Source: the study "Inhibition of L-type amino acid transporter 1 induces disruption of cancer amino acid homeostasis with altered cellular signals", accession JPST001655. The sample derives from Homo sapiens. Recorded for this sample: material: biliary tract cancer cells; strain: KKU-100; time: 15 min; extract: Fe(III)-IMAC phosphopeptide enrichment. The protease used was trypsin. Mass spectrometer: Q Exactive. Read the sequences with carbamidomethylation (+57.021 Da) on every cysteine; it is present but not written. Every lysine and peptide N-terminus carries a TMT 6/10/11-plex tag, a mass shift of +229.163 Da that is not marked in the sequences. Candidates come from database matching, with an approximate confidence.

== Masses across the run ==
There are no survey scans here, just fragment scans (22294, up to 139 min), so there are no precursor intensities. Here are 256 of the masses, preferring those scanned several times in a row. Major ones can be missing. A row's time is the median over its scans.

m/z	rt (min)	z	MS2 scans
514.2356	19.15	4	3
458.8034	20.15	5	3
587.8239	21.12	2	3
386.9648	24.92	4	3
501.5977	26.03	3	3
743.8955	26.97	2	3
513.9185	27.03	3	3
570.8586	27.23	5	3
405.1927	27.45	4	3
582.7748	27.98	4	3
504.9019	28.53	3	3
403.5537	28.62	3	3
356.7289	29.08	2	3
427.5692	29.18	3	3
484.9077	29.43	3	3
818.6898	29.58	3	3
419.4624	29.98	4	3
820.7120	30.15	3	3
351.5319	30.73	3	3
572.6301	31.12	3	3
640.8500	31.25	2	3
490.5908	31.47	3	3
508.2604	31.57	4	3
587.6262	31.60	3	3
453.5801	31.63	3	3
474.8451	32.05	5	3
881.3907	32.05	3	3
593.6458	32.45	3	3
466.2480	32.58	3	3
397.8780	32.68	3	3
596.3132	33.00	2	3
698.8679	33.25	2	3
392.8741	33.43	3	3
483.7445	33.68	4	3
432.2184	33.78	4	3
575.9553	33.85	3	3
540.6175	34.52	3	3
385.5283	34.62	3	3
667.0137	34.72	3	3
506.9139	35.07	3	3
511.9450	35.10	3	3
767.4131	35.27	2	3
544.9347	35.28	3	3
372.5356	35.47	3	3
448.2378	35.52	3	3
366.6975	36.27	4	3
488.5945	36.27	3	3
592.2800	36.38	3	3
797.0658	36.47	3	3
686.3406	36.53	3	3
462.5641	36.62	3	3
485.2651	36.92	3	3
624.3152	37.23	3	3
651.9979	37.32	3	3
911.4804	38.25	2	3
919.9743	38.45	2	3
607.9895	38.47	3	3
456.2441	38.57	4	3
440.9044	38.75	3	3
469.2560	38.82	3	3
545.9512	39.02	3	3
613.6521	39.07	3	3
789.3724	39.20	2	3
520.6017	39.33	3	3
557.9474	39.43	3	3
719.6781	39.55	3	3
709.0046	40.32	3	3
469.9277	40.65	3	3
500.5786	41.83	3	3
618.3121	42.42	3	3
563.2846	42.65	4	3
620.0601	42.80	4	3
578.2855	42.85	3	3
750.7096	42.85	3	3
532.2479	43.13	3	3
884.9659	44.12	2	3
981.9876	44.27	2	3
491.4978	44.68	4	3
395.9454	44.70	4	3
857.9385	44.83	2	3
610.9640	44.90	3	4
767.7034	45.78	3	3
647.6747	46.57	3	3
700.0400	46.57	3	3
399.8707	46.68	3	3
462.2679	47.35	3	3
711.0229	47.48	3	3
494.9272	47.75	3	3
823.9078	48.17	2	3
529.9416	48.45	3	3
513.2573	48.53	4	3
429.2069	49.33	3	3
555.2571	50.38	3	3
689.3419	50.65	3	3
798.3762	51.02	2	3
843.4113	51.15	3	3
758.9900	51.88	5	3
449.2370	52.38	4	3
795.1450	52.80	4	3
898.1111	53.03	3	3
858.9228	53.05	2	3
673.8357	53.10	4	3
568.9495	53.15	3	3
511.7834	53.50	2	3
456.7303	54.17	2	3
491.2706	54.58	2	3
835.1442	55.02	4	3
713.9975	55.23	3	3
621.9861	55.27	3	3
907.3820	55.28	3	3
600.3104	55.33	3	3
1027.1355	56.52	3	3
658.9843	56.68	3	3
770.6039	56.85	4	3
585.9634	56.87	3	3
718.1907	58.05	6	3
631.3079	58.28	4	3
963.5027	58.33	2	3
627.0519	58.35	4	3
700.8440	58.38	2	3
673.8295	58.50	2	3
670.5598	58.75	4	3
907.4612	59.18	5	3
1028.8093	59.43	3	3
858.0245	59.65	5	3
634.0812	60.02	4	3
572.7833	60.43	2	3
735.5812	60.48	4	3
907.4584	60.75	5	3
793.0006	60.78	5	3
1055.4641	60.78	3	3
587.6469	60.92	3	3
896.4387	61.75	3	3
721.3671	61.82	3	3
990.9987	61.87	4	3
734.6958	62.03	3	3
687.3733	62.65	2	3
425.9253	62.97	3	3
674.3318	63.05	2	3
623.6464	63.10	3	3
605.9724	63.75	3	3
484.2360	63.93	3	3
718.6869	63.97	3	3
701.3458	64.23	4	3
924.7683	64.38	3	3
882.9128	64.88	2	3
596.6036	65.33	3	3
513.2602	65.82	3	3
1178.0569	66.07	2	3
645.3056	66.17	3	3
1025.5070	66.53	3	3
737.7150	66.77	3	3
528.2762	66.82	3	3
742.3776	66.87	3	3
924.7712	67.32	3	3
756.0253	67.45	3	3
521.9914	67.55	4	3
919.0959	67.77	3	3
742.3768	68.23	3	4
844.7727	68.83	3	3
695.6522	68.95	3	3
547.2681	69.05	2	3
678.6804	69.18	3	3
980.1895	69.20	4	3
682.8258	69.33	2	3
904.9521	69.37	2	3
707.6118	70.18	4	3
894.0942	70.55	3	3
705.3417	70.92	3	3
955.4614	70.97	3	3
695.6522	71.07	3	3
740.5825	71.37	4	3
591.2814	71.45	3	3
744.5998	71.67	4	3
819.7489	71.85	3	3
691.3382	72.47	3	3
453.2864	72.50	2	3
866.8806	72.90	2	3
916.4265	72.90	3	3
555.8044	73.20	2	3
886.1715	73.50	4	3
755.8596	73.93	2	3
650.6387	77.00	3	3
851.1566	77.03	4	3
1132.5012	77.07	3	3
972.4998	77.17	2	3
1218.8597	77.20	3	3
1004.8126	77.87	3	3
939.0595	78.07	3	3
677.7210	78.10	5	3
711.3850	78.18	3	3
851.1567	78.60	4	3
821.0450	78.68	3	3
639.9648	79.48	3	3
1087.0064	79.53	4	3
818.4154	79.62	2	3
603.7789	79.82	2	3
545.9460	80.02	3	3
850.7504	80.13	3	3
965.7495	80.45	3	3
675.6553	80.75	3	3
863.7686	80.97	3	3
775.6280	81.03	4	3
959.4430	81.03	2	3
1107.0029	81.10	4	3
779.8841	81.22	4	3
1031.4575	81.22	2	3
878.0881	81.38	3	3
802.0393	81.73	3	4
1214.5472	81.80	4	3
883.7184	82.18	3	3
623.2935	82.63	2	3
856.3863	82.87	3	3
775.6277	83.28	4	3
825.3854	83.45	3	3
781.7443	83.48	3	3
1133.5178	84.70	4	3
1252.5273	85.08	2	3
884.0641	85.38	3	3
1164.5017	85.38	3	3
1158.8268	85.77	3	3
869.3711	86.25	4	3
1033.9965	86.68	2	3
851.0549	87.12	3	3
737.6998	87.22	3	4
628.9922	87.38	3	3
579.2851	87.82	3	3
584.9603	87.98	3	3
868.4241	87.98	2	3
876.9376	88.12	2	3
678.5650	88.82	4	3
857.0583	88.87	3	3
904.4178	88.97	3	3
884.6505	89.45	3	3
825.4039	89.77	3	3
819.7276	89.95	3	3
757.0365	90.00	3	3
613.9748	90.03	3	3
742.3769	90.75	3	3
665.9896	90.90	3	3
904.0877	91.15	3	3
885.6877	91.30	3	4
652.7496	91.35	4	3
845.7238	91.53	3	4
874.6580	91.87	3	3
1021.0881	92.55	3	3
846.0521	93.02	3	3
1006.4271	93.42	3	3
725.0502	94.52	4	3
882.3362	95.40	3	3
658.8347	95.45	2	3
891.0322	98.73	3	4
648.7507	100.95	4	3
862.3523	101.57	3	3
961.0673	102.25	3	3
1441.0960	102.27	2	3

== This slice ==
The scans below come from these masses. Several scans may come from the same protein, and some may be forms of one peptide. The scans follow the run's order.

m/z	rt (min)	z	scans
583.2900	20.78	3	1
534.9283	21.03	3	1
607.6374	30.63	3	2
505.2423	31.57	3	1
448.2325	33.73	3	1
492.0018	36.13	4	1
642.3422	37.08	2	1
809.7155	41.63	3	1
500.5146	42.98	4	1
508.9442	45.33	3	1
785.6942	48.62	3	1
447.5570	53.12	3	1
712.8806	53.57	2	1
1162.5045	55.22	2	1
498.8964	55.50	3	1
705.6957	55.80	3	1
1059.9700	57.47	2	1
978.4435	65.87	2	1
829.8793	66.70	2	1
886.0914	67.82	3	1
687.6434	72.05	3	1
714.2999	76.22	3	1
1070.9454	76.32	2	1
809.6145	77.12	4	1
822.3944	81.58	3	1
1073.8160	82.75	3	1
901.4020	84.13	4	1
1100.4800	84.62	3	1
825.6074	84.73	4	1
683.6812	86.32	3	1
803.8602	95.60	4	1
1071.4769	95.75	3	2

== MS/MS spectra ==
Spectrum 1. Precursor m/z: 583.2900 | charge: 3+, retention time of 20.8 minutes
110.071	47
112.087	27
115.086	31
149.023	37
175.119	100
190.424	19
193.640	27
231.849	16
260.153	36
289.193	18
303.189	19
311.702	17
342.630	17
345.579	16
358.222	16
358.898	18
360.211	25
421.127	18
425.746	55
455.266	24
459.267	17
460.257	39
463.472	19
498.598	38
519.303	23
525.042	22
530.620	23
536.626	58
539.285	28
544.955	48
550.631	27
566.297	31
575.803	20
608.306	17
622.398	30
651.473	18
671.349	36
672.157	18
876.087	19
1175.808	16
ID: RVHNNS(ph)PDTSRR (high, 99%)
Source protein: BUD13 homolog (BUD13, Q9BRD0)
Ion assignments: immonium H (110.071), immonium R-NH3 (112.087), y1 (175.119), b1++ (193.640), y4++ (260.153), b3-NH3++ (303.189), b3++ (311.702), b4-NH3++ (360.211), b5++ (425.746), b6-H3PO4++ (460.257), y4 (519.303), precursor-H3PO4+++ (550.631), b8-H3PO4++ (566.297), b3 (622.398)

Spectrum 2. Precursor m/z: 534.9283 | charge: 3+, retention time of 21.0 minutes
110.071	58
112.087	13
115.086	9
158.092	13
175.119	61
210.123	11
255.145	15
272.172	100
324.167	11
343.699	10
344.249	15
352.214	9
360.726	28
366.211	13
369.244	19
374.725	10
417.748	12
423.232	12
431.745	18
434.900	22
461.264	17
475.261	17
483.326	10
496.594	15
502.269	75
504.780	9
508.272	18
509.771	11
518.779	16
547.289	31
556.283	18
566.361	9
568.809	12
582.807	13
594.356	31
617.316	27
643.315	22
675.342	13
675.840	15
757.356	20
ID: RPQHNSSGAS(ph)PR (high, 99%)
Source protein: BUD13 homolog (BUD13, Q9BRD0)
Ion assignments: immonium H (110.071), immonium R-NH3 (112.087), y1-NH3 (158.092), y1 (175.119), y2-NH3 (255.145), y2 (272.172), b4-NH3++ (366.211), b4++ (374.725), b5-NH3++ (423.232), b5++ (431.745), b6++ (475.261), b2 (483.326), precursor-H3PO4+++ (502.269), b7-H2O++ (509.771), b7++ (518.779), b8++ (547.289), y6-H3PO4 (556.283), b9++ (582.807), b3-NH3 (594.356), b10-H3PO4++ (617.316), y7-H3PO4 (643.315), y8-H3PO4 (757.356)

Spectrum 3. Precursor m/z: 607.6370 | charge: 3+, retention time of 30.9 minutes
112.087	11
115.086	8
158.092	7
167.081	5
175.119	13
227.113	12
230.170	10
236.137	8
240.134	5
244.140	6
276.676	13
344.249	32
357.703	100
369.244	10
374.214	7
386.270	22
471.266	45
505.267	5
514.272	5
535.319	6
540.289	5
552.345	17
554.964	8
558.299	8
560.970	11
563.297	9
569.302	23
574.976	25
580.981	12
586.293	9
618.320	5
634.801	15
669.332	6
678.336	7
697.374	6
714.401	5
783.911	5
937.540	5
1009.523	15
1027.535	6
ID: RPS(ph)PTSGDSRPAAGR (fairly high, 90%)
Source protein: RNA exonuclease 1 homolog (REXO1, Q8N1G1)
Ion assignments: immonium R-NH3 (112.087), y1-NH3 (158.092), y1 (175.119), intact tag (230.170), y5++ (236.137), int. PAA (240.134), int. SR (244.140), b3-H3PO4++ (276.676), y7++ (357.703), y4 (374.214), b1 (386.270), y5 (471.266), b8-H3PO4++ (505.267), b3-H3PO4 (552.345), precursor-H3PO4+++ (574.976), y12++ (586.293), y14-H3PO4++ (669.332), y7-NH3 (697.374), y7 (714.401), b8-H3PO4 (1009.523)

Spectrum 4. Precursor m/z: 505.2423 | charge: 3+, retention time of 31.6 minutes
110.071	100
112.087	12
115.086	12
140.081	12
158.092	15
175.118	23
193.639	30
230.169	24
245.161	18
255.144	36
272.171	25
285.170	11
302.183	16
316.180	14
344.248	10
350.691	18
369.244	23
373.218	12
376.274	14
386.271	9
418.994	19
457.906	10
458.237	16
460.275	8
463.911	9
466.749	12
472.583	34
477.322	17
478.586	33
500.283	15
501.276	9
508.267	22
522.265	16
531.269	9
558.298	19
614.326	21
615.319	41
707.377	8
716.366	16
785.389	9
ID: RMNS(ph)TGGQTPR (high, 99%)
Source protein: Protein IWS1 homolog (IWS1, Q96ST2)
Ion assignments: immonium R-NH3 (112.087), y1-NH3 (158.092), y1 (175.118), b1++ (193.639), intact tag (230.169), y2-NH3 (255.144), y2 (272.171), b3++ (316.180), b4-H3PO4++ (350.691), y3 (373.218), b1 (386.271), b7-H3PO4++ (458.237), precursor-H3PO4+++ (472.583), b2-NH3 (500.283), y4 (501.276), b8-H3PO4++ (522.265), y5 (558.298), b3-NH3 (614.326), y6 (615.319), y7 (716.366), y8-H3PO4 (785.389)

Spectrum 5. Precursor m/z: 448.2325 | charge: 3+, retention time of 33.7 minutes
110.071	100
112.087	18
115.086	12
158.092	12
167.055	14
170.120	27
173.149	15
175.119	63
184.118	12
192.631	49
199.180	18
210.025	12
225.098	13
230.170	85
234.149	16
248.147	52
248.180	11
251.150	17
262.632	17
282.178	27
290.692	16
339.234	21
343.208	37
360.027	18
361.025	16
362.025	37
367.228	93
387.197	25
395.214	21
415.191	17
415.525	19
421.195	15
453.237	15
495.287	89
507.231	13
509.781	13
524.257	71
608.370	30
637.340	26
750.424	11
ID: HQLIHT(ph)RE (low, 50%); HQIIHT(ph)RE (low, 50%)
The sequence fits with Ile and with Leu.
Source protein: Zinc finger protein 716 (ZNF716, A6NP11) (or a close relative)
Ion assignments (top candidate): immonium H (110.071), immonium R-NH3 (112.087), b1++ (184.118), intact tag (230.170), b2++ (248.147), int. IH (251.150), y4-H3PO4++ (262.632), a1 (339.234), b1 (367.228), y3-H3PO4 (387.197), b2 (495.287), y4-H3PO4 (524.257), b3 (608.370), y5-H3PO4 (637.340), y6-H3PO4 (750.424)

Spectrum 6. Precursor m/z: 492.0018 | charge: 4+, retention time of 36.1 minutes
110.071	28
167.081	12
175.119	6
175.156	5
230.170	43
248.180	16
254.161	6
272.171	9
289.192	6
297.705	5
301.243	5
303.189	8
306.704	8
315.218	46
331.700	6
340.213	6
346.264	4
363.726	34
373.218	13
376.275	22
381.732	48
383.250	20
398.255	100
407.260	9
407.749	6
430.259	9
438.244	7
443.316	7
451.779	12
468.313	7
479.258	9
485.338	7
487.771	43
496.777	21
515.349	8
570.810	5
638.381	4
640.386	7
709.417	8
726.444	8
ID: VRHGT(ph)PDPS(ph)PRK (high, 99%)
Source protein: BUD13 homolog (BUD13, Q9BRD0)
Ion assignments: immonium H (110.071), intact tag (230.170), int. PR (254.161), a1 (301.243), b3-NH3++ (303.189), y3-NH3++ (306.704), y3++ (315.218), b4-NH3++ (331.700), b4++ (340.213), y1 (376.275), b5-H3PO4++ (381.732), y5-H3PO4++ (398.255), b6-H3PO4++ (430.259), y5-H2O++ (438.244), b2-NH3 (468.313), b2 (485.338), b7-H3PO4++ (487.771), y2-NH3 (515.349)

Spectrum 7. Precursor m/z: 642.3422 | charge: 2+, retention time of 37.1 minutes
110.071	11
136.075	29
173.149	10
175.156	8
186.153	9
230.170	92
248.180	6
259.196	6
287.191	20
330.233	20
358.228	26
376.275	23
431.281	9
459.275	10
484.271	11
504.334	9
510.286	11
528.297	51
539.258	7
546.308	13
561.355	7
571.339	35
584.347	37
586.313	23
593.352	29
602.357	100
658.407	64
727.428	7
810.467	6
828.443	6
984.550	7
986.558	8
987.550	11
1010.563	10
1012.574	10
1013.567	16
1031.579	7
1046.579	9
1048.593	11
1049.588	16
ID: GATS(ph)PGQK (high, 99%)
Source protein: WD repeat-containing protein 43 (WDR43, Q15061)
Ion assignments: intact tag (230.170), a1 (259.196), b1 (287.191), a2 (330.233), b2 (358.228), y1 (376.275), a3 (431.281), b3 (459.275), y2 (504.334), b4-H3PO4 (528.297), y3 (561.355), precursor-H3PO4++ (593.352), y4 (658.407), y5-H3PO4 (727.428)

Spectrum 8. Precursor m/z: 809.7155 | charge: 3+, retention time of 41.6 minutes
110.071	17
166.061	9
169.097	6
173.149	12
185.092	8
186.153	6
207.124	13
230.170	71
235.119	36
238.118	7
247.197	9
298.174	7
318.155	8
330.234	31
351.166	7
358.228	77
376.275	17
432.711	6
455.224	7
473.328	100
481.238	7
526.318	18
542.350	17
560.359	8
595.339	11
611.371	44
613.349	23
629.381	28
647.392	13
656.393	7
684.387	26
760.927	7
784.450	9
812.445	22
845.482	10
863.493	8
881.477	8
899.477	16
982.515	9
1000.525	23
ID: QPASAQSTPSTT(ph)PHSS(ph)PK (very low, 30%); QPASAQSTPSTT(ph)PHS(ph)SPK (very low, 20%); QPASAQSTPST(ph)T(ph)PHSSPK (very low, 15%); QPASAQSTPS(ph)TT(ph)PHSSPK (very low, 10%)
These differ only in where the modification sits.
Source protein: Putative monooxygenase p33MONOX (KIAA1191, Q96A73), if the peptide is right
Ion assignments (top candidate): immonium H (110.071), int. PA (169.097), int. PS (185.092), int. PH-CO (207.124), intact tag (230.170), int. PH (235.119), a1 (330.234), b1 (358.228), y1 (376.275), y5++ (432.711), int. PASAQ (455.224), y2 (473.328), y6++ (481.238), b3 (526.318), y3-H3PO4 (542.350), b4-H2O (595.339), b4 (613.349), y4-H3PO4 (629.381), a5 (656.393), b5 (684.387), a6 (784.450), b6 (812.445), y6-H3PO4 (863.493), b7 (899.477), b8-H2O (982.515), b8 (1000.525)

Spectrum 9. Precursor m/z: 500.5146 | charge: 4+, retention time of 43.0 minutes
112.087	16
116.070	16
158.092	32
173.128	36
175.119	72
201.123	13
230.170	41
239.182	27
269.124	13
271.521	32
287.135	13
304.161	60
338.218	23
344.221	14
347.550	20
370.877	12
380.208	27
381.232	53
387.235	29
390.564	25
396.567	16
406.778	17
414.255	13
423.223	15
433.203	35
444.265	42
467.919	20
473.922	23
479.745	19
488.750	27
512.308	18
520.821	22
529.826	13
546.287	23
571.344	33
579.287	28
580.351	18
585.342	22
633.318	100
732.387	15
ID: RKS(ph)GGNEVSIEER (high, 99%)
Source protein: WD repeat-containing protein 43 (WDR43, Q15061)
Ion assignments: immonium R-NH3 (112.087), y1-NH3 (158.092), int. SI-CO (173.128), y1 (175.119), int. SI (201.123), intact tag (230.170), y2-NH3 (287.135), y2 (304.161), b6+++ (380.208), b3-H3PO4++ (406.778), b7+++ (423.223), y3 (433.203), b6-H3PO4++ (520.821), y4 (546.287), b7-H3PO4++ (585.342), y5 (633.318), y6 (732.387)

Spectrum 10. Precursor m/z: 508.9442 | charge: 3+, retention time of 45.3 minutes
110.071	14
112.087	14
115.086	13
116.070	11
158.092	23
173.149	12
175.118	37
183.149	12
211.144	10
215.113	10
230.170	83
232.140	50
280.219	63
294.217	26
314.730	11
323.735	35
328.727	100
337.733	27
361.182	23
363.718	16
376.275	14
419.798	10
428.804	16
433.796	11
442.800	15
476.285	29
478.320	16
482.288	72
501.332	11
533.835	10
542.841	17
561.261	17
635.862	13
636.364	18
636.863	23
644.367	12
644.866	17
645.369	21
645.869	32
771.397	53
ID: KS(ph)PLAEEGR (high, 99%)
Source protein: La-related protein 6 (LARP6, Q9BRS8)
Ion assignments: immonium R-NH3 (112.087), y1-NH3 (158.092), y1 (175.118), y2-NH3 (215.113), intact tag (230.170), y2 (232.140), b1++ (294.217), b2-H3PO4++ (328.727), y3 (361.182), b4-H3PO4++ (433.796), precursor-H3PO4+++ (476.285), b6-H3PO4++ (533.835), y5 (561.261), y7 (771.397)

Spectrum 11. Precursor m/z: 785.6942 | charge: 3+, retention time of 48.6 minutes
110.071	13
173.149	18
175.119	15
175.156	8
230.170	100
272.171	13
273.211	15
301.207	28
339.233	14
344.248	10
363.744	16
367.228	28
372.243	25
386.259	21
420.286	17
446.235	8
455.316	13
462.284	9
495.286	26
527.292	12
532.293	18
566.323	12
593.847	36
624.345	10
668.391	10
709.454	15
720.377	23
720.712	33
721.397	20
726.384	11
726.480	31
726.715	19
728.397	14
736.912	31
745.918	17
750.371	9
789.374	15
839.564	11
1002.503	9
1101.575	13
ID: HQAS(ph)DS(ph)ENEELPKPR (high, 99%)
Source protein: Protein IWS1 homolog (IWS1, Q96ST2)
Ion assignments: immonium H (110.071), y1 (175.119), intact tag (230.170), y2 (272.171), a1 (339.233), y4++ (363.744), b1 (367.228), y5++ (420.286), b2 (495.286), b3 (566.323), y4-NH3 (709.454), y4 (726.480), b5-H3PO4 (750.371), y5 (839.564)

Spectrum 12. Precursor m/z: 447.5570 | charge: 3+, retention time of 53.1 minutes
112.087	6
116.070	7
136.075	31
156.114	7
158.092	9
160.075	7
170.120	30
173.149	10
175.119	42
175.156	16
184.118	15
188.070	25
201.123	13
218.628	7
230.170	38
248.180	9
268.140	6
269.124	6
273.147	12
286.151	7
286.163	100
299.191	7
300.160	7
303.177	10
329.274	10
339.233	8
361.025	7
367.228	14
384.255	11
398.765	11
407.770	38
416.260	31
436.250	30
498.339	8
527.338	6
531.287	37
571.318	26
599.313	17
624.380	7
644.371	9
ID: HS(ph)YIDLQR (high, 99%)
Source protein: Protein FAM171A1 (FAM171A1, Q5VUB5)
Ion assignments: immonium R-NH3 (112.087), immonium Y (136.075), y1-NH3 (158.092), y1 (175.119), b1++ (184.118), b2-H3PO4++ (218.628), intact tag (230.170), y2-NH3 (286.151), b3-H3PO4++ (300.160), y2 (303.177), a1 (339.233), b1 (367.228), y3 (416.260), b2-H3PO4 (436.250), y4 (531.287), b3-H3PO4 (599.313), y5 (644.371)

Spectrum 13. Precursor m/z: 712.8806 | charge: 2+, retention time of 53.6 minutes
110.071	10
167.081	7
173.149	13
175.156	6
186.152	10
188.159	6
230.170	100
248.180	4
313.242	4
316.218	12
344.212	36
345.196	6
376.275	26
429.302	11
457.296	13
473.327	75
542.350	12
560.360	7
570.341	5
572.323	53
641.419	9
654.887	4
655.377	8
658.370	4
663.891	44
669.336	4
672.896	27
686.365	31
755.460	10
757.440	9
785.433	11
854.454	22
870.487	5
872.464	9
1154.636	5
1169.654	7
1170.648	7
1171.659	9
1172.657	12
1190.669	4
ID: NLDNVS(ph)PK (high, 99%)
Source protein: Double-stranded RNA-specific editase 1 (ADARB1, P78563)
Ion assignments: intact tag (230.170), a1 (316.218), b1 (344.212), y1 (376.275), a2 (429.302), b2 (457.296), y2 (473.327), y3-H3PO4 (542.350), b3 (572.323), y4-H3PO4 (641.419), a4 (658.370), precursor-H3PO4++ (663.891), b4-NH3 (669.336), b4 (686.365), y5-H3PO4 (755.460), a5 (757.440), b5 (785.433), b6-H3PO4 (854.454), y6-H3PO4 (870.487)

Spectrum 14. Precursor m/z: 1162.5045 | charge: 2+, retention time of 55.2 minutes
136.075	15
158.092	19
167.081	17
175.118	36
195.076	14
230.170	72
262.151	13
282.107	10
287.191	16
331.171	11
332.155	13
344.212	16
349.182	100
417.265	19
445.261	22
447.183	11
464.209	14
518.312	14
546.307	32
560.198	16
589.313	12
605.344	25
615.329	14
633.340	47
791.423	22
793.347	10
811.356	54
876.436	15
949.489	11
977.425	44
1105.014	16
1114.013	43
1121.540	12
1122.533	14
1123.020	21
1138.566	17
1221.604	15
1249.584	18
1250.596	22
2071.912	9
ID: GGTTSWGTSGQPS(ph)PSYDSSR (high, 98%)
Source protein: Transcription factor 12 (TCF12, Q99081)
Ion assignments: immonium Y (136.075), y1-NH3 (158.092), y1 (175.118), intact tag (230.170), y2 (262.151), b1 (287.191), y3-H2O (331.171), y3-NH3 (332.155), b2 (344.212), y3 (349.182), a3 (417.265), b3 (445.261), y4-NH3 (447.183), y4 (464.209), a4 (518.312), b4 (546.307), a5 (605.344), b5-H2O (615.329), b5 (633.340), y7-H2O (793.347), y7 (811.356), b7 (876.436), y9-H3PO4 (977.425), b10 (1121.540)

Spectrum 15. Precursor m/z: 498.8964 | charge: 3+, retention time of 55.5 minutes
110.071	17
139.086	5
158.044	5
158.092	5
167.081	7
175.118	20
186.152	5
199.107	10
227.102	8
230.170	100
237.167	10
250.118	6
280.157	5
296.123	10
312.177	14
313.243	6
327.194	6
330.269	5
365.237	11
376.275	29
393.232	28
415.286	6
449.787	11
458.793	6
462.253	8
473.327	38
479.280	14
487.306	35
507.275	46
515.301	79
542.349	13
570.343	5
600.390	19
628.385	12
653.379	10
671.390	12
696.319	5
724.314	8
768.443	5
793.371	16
ID: YNPPS(ph)WEHR (high, 99%)
Source protein: Myotubularin-related protein 5 (SBF1, O95248)
Ion assignments: immonium H (110.071), y1-NH3 (158.092), y1 (175.118), intact tag (230.170), y2 (312.177), a1 (365.237), b1 (393.232), a2 (479.280), b2 (507.275), y5-H3PO4 (696.319), y6-H3PO4 (793.371)

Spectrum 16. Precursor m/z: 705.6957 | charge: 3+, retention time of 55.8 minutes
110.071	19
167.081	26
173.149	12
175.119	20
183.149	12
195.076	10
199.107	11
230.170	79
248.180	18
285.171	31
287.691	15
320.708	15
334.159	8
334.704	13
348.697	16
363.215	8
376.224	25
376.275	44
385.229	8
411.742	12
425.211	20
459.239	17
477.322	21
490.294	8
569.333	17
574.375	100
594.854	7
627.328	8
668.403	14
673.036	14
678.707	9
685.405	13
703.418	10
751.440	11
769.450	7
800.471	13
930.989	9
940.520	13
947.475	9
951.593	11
ID: RNS(ph)VTPLAS(ph)PEPTK (high, 99%)
Source protein: 6-phosphofructo-2-kinase/fructose-2,6-bisphosphatase 3 (PFKFB3, Q16875)
Ion assignments: int. TP (199.107), intact tag (230.170), b3-H3PO4++ (285.171), y3++ (287.691), b3++ (334.159), b4-H3PO4++ (334.704), y1 (376.275), b5-H3PO4++ (385.229), b5-H2O++ (425.211), y2 (477.322), b7-H3PO4++ (490.294), b3-H3PO4 (569.333), y3 (574.375), b4-H3PO4 (668.403), precursor-H3PO4+++ (673.036), y4-H2O (685.405), y4 (703.418), b5-H3PO4 (769.450), y5 (800.471), y7-H3PO4 (940.520)

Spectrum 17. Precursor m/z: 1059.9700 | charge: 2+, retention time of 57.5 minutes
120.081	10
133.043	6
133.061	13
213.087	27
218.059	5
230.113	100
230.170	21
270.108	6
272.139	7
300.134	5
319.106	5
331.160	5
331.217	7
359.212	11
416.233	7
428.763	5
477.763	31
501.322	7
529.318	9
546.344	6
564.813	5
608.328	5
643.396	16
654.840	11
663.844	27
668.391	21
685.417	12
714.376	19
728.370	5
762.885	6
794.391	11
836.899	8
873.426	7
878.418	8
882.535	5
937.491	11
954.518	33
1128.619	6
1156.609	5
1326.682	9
ID: EGLRPGDTTST(ph)FCGTPN (low, 55%); EGLRPGDTTS(ph)TFCGTPN (very low, 35%)
These differ only in where the modification sits.
Source protein: Protein kinase C iota type (PRKCI, P41743)
Ion assignments (top candidate): immonium F (120.081), immonium C(cam) (133.043), y1 (133.061), y2-NH3 (213.087), int. CG (218.059), y2 (230.113), intact tag (230.170), int. PGD (270.108), int. CGT (319.106), y3 (331.160), a1 (331.217), b1 (359.212), b2 (416.233), a3 (501.322), b3 (529.318), b11-H3PO4++ (663.844), b4-NH3 (668.391), b4 (685.417), b7-NH3 (937.491), b7 (954.518), a9 (1128.619), b9 (1156.609), b11-H3PO4 (1326.682)

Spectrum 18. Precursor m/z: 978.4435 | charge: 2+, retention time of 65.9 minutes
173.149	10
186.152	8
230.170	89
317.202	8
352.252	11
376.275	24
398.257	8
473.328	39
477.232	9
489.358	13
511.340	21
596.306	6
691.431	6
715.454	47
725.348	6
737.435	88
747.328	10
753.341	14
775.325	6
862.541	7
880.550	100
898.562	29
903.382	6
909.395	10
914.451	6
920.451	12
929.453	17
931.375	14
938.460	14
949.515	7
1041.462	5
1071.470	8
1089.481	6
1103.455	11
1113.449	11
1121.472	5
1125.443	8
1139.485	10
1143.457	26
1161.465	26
ID: unidentified

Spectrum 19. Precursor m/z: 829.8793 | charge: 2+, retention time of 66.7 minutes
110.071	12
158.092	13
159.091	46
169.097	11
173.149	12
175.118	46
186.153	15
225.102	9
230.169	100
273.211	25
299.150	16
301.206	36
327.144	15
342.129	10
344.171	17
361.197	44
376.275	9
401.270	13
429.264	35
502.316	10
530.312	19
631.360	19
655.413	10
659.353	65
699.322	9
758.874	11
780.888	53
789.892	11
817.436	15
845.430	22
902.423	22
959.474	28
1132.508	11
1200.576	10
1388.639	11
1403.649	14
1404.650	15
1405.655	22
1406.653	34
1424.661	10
ID: AQTEWNTGT(ph)WR (medium, 75%); AQTEWNT(ph)GTWR (very low, 25%)
These differ only in where the modification sits.
Source protein: Secretory carrier-associated membrane protein 4 (SCAMP4, Q969E2)
Ion assignments (top candidate): y1-NH3 (158.092), immonium W (159.091), y1 (175.118), intact tag (230.169), a1 (273.211), b1 (301.206), y5-NH3++ (342.129), y2-NH3 (344.171), y2 (361.197), a2 (401.270), b2 (429.264), a3 (502.316), b3 (530.312), a4 (631.360), b4 (659.353), precursor-H3PO4++ (780.888), a5 (817.436), b5 (845.430), y7-H3PO4 (902.423), b6 (959.474), y9-H3PO4 (1132.508), b9-H3PO4 (1200.576)

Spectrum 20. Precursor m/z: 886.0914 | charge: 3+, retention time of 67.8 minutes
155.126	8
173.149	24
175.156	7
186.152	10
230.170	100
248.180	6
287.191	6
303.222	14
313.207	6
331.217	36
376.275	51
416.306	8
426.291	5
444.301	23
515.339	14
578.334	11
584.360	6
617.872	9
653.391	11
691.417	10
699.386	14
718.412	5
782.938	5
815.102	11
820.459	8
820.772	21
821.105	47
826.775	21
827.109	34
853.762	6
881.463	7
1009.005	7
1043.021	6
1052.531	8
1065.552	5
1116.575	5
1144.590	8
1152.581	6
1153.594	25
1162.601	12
ID: TIAS(ph)DS(ph)EEEAGKELSDK (high, 99%)
Source protein: Protein IWS1 homolog (IWS1, Q96ST2)
Ion assignments: intact tag (230.170), a1 (303.222), b1 (331.217), y1 (376.275), a2 (416.306), b2-H2O (426.291), b2 (444.301), b3 (515.339), y3 (578.334), b4-H3PO4 (584.360), y7++ (617.872), y8++ (653.391), y4 (691.417), b5-H3PO4 (699.386), y5 (820.459), y12-H3PO4++ (881.463)

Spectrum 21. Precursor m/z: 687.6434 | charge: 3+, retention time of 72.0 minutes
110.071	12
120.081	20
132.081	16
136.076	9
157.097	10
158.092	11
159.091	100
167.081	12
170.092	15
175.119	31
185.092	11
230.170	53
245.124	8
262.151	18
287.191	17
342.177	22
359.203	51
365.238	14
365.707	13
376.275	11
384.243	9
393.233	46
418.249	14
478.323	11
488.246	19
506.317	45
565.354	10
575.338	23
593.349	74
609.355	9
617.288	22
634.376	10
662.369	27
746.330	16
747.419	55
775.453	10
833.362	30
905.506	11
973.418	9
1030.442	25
ID: YLSPGWGS(ph)ASEEEPSR (fairly high, 95%); YLSPGWGSAS(ph)EEEPSR (very low, 5%)
These differ only in where the modification sits.
Source protein: La-related protein 6 (LARP6, Q9BRS8)
Ion assignments (top candidate): immonium Y (136.076), int. SP-CO (157.097), y1-NH3 (158.092), immonium W (159.091), int. SP-H2O (167.081), y1 (175.119), int. SP (185.092), intact tag (230.170), y2-NH3 (245.124), y2 (262.151), y3-NH3 (342.177), y3 (359.203), a1 (365.238), b1 (393.233), a2 (478.323), y4 (488.246), b2 (506.317), a3 (565.354), b3-H2O (575.338), b3 (593.349), y5 (617.288), y6 (746.330), b5 (747.419), y7 (833.362), y9-H3PO4 (973.418), y10-H3PO4 (1030.442)

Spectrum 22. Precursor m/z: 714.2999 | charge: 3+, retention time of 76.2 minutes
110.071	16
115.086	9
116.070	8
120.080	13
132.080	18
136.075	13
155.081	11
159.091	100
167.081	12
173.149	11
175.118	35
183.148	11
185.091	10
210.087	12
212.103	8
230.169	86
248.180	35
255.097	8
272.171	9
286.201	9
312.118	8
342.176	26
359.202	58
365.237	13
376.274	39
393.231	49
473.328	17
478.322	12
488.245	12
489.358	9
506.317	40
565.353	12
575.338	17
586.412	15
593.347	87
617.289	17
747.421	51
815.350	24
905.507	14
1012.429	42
Against scan 21, this peptide measures about 79.97 Da heavier. Recurring here: scan 21's b1, b2, b3, b5, y1, y3, y4 and y5.
ID: YLSPGWGS(ph)AS(ph)EEEPSR (high, 99%)
Source protein: La-related protein 6 (LARP6, Q9BRS8)
Ion assignments: immonium Y (136.075), int. PG (155.081), immonium W (159.091), int. SP-H2O (167.081), y1 (175.118), int. SP (185.091), intact tag (230.169), y3-NH3 (342.176), y3 (359.202), a1 (365.237), b1 (393.231), a2 (478.322), y4 (488.245), b2 (506.317), a3 (565.353), b3-H2O (575.338), b3 (593.347), y5 (617.289), b5 (747.421), y7-H3PO4 (815.350)

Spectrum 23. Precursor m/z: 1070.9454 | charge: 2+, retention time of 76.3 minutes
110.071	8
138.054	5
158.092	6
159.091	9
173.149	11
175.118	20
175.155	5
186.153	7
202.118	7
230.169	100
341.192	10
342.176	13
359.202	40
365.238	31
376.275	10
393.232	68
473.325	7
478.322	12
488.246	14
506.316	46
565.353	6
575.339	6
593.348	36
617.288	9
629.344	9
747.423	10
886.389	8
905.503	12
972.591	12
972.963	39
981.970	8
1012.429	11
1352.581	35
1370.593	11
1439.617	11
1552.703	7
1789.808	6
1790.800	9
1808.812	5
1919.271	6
The same neutral mass as scan 22, in a different charge state and at about the same time. Recurring here: scan 22's b1, b2, b3, b5, y1, y3, y4 and y5.
ID: YLSPGWGS(ph)AS(ph)EEEPSR (high, 98%)
Source protein: La-related protein 6 (LARP6, Q9BRS8)
Ion assignments: y1-NH3 (158.092), immonium W (159.091), y1 (175.118), intact tag (230.169), y3-H2O (341.192), y3-NH3 (342.176), y3 (359.202), a1 (365.238), b1 (393.232), a2 (478.322), y4 (488.246), b2 (506.316), a3 (565.353), b3-H2O (575.339), b3 (593.348), y5 (617.288), b5 (747.423), y8-H3PO4 (886.389)

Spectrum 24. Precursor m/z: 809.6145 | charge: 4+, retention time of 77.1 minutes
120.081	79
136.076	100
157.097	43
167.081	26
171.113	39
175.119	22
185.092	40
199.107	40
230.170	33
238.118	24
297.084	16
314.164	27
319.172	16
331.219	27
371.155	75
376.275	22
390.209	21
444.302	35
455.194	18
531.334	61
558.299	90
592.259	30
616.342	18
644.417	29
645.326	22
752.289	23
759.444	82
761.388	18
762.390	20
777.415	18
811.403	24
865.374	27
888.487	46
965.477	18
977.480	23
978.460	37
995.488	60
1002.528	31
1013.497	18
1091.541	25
ID: TISIDENM(ox)EPSPTGDFYPSPSS(ph)PAAGSR (medium, 65%); TISIDENM(ox)EPSPTGDFYPSPS(ph)SPAAGSR (very low, 25%)
These differ only in where the modification sits.
Source protein: Nuclear factor 1 B-type (NFIB, O00712)
Ion assignments (top candidate): immonium F (120.081), immonium Y (136.076), int. PS-CO (157.097), int. PS-H2O (167.081), int. PT-CO (171.113), y1 (175.119), int. PS (185.092), int. PT (199.107), intact tag (230.170), y7-H3PO4++ (314.164), y3 (319.172), b1 (331.219), int. PTGD (371.155), y4 (390.209), b2 (444.302), y9++ (455.194), b3 (531.334), y6 (558.299), b4 (644.417), b5 (759.444), y9-H3PO4 (811.403), b6 (888.487), y11-H3PO4 (995.488), b7 (1002.528)

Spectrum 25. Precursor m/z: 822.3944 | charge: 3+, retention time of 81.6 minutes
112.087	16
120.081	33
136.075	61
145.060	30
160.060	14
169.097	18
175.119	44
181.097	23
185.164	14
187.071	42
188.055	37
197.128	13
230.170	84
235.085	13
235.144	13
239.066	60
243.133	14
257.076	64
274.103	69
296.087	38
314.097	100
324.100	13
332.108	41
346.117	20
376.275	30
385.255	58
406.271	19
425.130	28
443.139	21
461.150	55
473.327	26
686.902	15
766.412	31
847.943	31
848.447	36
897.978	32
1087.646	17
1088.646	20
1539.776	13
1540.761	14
ID: unassigned

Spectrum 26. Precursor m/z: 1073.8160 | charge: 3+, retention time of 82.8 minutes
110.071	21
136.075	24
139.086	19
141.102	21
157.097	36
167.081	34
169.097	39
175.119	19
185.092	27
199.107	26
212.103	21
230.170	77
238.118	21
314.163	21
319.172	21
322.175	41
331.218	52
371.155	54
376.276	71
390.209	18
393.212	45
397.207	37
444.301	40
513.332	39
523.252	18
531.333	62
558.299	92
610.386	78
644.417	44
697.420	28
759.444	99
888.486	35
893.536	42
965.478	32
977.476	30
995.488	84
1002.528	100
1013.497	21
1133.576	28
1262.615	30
ID: TISIDENMEPSPTGDFYPSPSS(ph)PAAGSR (low, 45%); TISIDENMEPS(ph)PTGDFYPSPSSPAAGSR (very low, 20%); TISIDENMEPSPTGDFYPS(ph)PSSPAAGSR (very low, 20%); TISIDENMEPSPTGDFYPSPS(ph)SPAAGSR (very low, 10%)
These differ only in where the modification sits.
Source protein: Nuclear factor 1 B-type (NFIB, O00712)
Ion assignments (top candidate): immonium Y (136.075), int. PA-CO (141.102), int. PS-CO (157.097), int. PS-H2O (167.081), int. PA (169.097), y1 (175.119), int. PS (185.092), int. PT (199.107), intact tag (230.170), y7-H3PO4++ (314.163), y3 (319.172), b1 (331.218), int. PTGD (371.155), y4 (390.209), b2 (444.301), b3 (531.333), y6 (558.299), b4 (644.417), b5 (759.444), b6 (888.486), y11-H3PO4 (995.488), b7 (1002.528), b8 (1133.576), b9 (1262.615)

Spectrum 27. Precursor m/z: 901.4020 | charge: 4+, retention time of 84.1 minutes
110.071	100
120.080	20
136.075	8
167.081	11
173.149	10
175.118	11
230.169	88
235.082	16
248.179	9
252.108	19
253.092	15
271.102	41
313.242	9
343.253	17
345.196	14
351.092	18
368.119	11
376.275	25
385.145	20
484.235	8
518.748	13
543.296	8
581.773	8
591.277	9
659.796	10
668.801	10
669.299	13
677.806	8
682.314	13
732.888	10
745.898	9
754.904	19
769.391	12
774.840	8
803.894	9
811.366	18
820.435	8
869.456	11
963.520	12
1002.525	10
ID: DTYSDRS(ph)GSSSPDS(ph)EITELKFPSINHD (very low, 15%); DTYSDRSGSSS(ph)PDS(ph)EITELKFPSINHD (very low, 15%); DTYSDRS(ph)GSSSPDSEIT(ph)ELKFPSINHD (very low, 10%); DTYSDRSGSSS(ph)PDSEIT(ph)ELKFPSINHD (very low, 10%)
These differ only in where the modification sits.
Source protein: CTP synthase 1 (CTPS1, P17812), if the peptide is right
Ion assignments (top candidate): immonium H (110.071), immonium F (120.080), immonium Y (136.075), intact tag (230.169), int. NH (252.108), y2-H2O (253.092), y2 (271.102), b1 (345.196), y3-NH3 (368.119), y3 (385.145), b6++ (484.235), b7-H3PO4++ (518.748), b11-H3PO4++ (677.806), y6 (682.314), b5 (811.366)

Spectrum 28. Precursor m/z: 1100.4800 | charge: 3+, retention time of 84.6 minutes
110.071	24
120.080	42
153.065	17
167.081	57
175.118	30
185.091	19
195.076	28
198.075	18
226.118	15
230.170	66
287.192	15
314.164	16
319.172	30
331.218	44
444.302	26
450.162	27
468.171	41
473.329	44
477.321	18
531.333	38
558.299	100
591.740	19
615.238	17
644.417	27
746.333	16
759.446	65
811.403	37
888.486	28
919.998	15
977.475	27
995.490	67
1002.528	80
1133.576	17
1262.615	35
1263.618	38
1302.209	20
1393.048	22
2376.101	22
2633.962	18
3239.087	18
ID: TISIDENMEPS(ph)PTGDFYPSPSS(ph)PAAGSR (low, 60%); TISIDENMEPSPT(ph)GDFYPSPSS(ph)PAAGSR (very low, 10%); TISIDENMEPS(ph)PTGDFYPSPS(ph)SPAAGSR (very low, 10%); TISIDENMEPSPTGDFY(ph)PSPSS(ph)PAAGSR (very low, 10%)
These differ only in where the modification sits.
Source protein: Nuclear factor 1 B-type (NFIB, O00712)
Ion assignments (top candidate): immonium F (120.080), int. PS-H2O (167.081), y1 (175.118), int. PS (185.091), intact tag (230.170), y7-H3PO4++ (314.164), y3 (319.172), b1 (331.218), b2 (444.302), b3 (531.333), y6 (558.299), b4 (644.417), b5 (759.446), y9-H3PO4 (811.403), b6 (888.486), y11-H3PO4 (995.490), b7 (1002.528), b8 (1133.576), b9 (1262.615), b9 isotope (1263.618)

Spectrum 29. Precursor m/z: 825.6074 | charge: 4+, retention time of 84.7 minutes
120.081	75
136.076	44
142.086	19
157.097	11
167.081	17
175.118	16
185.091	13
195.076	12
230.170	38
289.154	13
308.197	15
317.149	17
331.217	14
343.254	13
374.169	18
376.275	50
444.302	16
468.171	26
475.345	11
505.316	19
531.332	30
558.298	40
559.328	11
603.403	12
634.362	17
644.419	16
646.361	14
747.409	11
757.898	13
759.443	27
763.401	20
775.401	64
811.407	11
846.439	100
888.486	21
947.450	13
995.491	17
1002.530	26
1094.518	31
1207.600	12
ID: TISIDENMEPS(ph)PTGDFYPSPSS(ph)PAAGSR (very low, 30%); TISIDENMEPS(ph)PTGDFYPS(ph)PSSPAAGSR (very low, 20%); TISIDENMEPSPTGDFY(ph)PSPSS(ph)PAAGSR (very low, 10%); TISIDENMEPS(ph)PTGDFYPSPS(ph)SPAAGSR (very low, 5%)
These differ only in where the modification sits.
Source protein: Nuclear factor 1 B-type (NFIB, O00712), if the peptide is right
Ion assignments (top candidate): immonium F (120.081), immonium Y (136.076), y1 (175.118), intact tag (230.170), b1 (331.217), b2 (444.302), b3 (531.332), y6 (558.298), b4 (644.419), b5 (759.443), y9-H3PO4 (811.407), b6 (888.486), y11-H3PO4 (995.491), b7 (1002.530)

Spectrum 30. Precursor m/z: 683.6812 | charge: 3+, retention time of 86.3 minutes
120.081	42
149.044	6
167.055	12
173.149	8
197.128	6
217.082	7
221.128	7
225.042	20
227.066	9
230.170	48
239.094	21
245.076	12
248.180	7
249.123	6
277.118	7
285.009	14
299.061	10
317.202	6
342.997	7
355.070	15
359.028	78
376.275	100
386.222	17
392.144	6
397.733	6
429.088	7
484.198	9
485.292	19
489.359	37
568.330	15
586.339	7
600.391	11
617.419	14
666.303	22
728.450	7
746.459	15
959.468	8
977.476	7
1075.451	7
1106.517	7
ID: SS(ph)VTFEDEVEQIK (fairly high, 95%)
Source protein: G-protein coupled receptor 161 (GPR161, Q8N6U8)
Ion assignments: immonium F (120.081), int. ED-CO (217.082), int. TF-CO (221.128), int. ED-H2O (227.066), intact tag (230.170), int. ED (245.076), int. TF (249.123), int. FE (277.118), b1 (317.202), y1 (376.275), b2-H3PO4 (386.222), int. FED (392.144), b2 (484.198), b3-H3PO4 (485.292), y2 (489.359), b4-H3PO4 (586.339), y3-NH3 (600.391), y3 (617.419), b4-H2O (666.303), y4-H2O (728.450), y4 (746.459), b7-H3PO4 (977.476), b7 (1075.451), b8-H3PO4 (1106.517)

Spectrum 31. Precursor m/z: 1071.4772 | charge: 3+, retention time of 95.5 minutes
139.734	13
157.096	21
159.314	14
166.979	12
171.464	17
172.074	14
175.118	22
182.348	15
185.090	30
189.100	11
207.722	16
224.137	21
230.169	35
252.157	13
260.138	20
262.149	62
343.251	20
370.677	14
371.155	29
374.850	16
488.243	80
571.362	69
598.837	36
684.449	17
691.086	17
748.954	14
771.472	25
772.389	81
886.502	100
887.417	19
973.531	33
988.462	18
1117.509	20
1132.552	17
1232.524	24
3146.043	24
ID: LLDLSDSTS(ph)VASFPS(ph)ADETDGNLPESR (very low, 25%); LLDLSDST(ph)SVASFPS(ph)ADETDGNLPESR (very low, 20%); LLDLSDSTS(ph)VAS(ph)FPSADETDGNLPESR (very low, 15%); LLDLSDST(ph)SVAS(ph)FPSADETDGNLPESR (very low, 15%)
These differ only in where the modification sits.
Source protein: Rho-associated protein kinase 1 (ROCK1, Q13464), if the peptide is right
Ion assignments (top candidate): y1 (175.118), intact tag (230.169), y2 (262.149), b1 (343.251), y4 (488.243), b3 (571.362), b4 (684.449), b5 (771.472), y7 (772.389), b6 (886.502), y8 (887.417), b7 (973.531), y9 (988.462), y10 (1117.509), y11 (1232.524)

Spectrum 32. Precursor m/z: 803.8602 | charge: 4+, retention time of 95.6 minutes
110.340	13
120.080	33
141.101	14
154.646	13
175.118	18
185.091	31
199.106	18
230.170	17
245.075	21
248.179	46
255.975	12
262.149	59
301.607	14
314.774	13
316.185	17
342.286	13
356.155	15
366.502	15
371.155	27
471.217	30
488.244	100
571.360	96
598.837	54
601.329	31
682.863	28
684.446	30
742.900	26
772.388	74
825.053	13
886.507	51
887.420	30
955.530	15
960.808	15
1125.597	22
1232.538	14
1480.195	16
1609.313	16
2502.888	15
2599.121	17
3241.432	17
ID: LLDLSDSTS(ph)VAS(ph)FPSADETDGNLPESR (very low, 10%); LLDLSDSTS(ph)VASFPS(ph)ADETDGNLPESR (very low, 10%); LLDLSDS(ph)TSVAS(ph)FPSADETDGNLPESR (very low, 10%); LLDLSDS(ph)TS(ph)VASFPSADETDGNLPESR (very low, 10%)
These differ only in where the modification sits.
Source protein: Rho-associated protein kinase 1 (ROCK1, Q13464), if the peptide is right
Ion assignments (top candidate): immonium F (120.080), y1 (175.118), int. PS (185.091), intact tag (230.170), int. DE (245.075), y2 (262.149), int. PSAD (371.155), y4-NH3 (471.217), y4 (488.244), b3 (571.360), y5 (601.329), b4 (684.446), y7 (772.388), b6 (886.507), y8 (887.420), b7-H2O (955.530), y11 (1232.538)

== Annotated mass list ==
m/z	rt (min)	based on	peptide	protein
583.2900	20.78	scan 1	RVHNNS(ph)PDTSRR	BUD13
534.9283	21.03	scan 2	RPQHNSSGAS(ph)PR	BUD13
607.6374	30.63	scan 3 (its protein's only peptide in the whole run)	RPS(ph)PTSGDSRPAAGR	REXO1 (rests on one peptide)
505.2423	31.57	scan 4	RMNS(ph)TGGQTPR	IWS1
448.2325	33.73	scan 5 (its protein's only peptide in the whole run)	HQLIHT(ph)RE (I or L uncertain)	ZNF716 (or a close relative) (rests on one peptide)
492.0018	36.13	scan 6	VRHGT(ph)PDPS(ph)PRK	BUD13
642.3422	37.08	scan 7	GATS(ph)PGQK	WDR43
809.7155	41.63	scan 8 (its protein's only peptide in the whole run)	QPASAQSTPSTT(ph)PHSS(ph)PK (only a guess)	KIAA1191, if the peptide is right (rests on one peptide)
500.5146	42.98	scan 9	RKS(ph)GGNEVSIEER	WDR43
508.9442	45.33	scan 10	KS(ph)PLAEEGR	LARP6
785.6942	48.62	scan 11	HQAS(ph)DS(ph)ENEELPKPR	IWS1
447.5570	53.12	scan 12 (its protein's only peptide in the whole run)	HS(ph)YIDLQR	FAM171A1 (rests on one peptide)
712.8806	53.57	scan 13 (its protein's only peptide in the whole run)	NLDNVS(ph)PK	ADARB1 (rests on one peptide)
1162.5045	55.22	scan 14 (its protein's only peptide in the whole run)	GGTTSWGTSGQPS(ph)PSYDSSR	TCF12 (rests on one peptide)
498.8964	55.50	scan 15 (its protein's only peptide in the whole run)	YNPPS(ph)WEHR	SBF1 (rests on one peptide)
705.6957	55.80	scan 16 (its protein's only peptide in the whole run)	RNS(ph)VTPLAS(ph)PEPTK	PFKFB3 (rests on one peptide)
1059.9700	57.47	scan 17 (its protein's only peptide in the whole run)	EGLRPGDTTST(ph)FCGTPN (site uncertain)	PRKCI (rests on one peptide)
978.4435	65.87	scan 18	not assigned	-
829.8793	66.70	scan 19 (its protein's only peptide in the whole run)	AQTEWNTGT(ph)WR (site uncertain)	SCAMP4 (rests on one peptide)
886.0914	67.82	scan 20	TIAS(ph)DS(ph)EEEAGKELSDK	IWS1
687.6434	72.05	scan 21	YLSPGWGS(ph)ASEEEPSR (site uncertain)	LARP6
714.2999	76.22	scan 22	YLSPGWGS(ph)AS(ph)EEEPSR	LARP6
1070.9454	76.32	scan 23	YLSPGWGS(ph)AS(ph)EEEPSR	LARP6
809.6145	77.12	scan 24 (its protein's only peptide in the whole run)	TISIDENM(ox)EPSPTGDFYPSPSS(ph)PAAGSR (site uncertain)	NFIB (rests on one peptide)
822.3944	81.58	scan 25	not assigned	-
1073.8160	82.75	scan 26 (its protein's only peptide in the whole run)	TISIDENMEPSPTGDFYPSPSS(ph)PAAGSR (site uncertain)	NFIB (rests on one peptide)
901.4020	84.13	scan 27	DTYSDRS(ph)GSSSPDS(ph)EITELKFPSINHD (only a guess)	CTPS1, if the peptide is right
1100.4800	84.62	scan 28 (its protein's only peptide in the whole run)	TISIDENMEPS(ph)PTGDFYPSPSS(ph)PAAGSR (site uncertain)	NFIB (rests on one peptide)
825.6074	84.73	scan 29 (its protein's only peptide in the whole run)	TISIDENMEPS(ph)PTGDFYPSPSS(ph)PAAGSR (only a guess)	NFIB, if the peptide is right (rests on one peptide)
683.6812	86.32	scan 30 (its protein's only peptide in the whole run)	SS(ph)VTFEDEVEQIK	GPR161 (rests on one peptide)
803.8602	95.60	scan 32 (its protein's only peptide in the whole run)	LLDLSDSTS(ph)VAS(ph)FPSADETDGNLPESR (only a guess)	ROCK1, if the peptide is right (rests on one peptide)
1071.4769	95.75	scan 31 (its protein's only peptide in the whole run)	LLDLSDSTS(ph)VASFPS(ph)ADETDGNLPESR (only a guess)	ROCK1, if the peptide is right (rests on one peptide)

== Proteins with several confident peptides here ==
- Scans 1, 2 and 6: 3 peptides of BUD13 homolog (BUD13, Q9BRD0). These scans cover residues 131-142, 205-216 and 243-254 of its 619 residues.
- Scans 4, 11 and 20: 3 peptides of Protein IWS1 homolog (IWS1, Q96ST2). These scans cover residues 232-246, 435-451 and 717-727 of its 819 residues.
- Scans 7 and 9: 2 peptides of WD repeat-containing protein 43 (WDR43, Q15061). These scans cover residues 429-441 and 587-594 of its 677 residues.
- Scans 10, 21, 22 and 23: 2 peptides of La-related protein 6 (LARP6, Q9BRS8). These scans cover residues 49-64 and 395-403 of its 491 residues.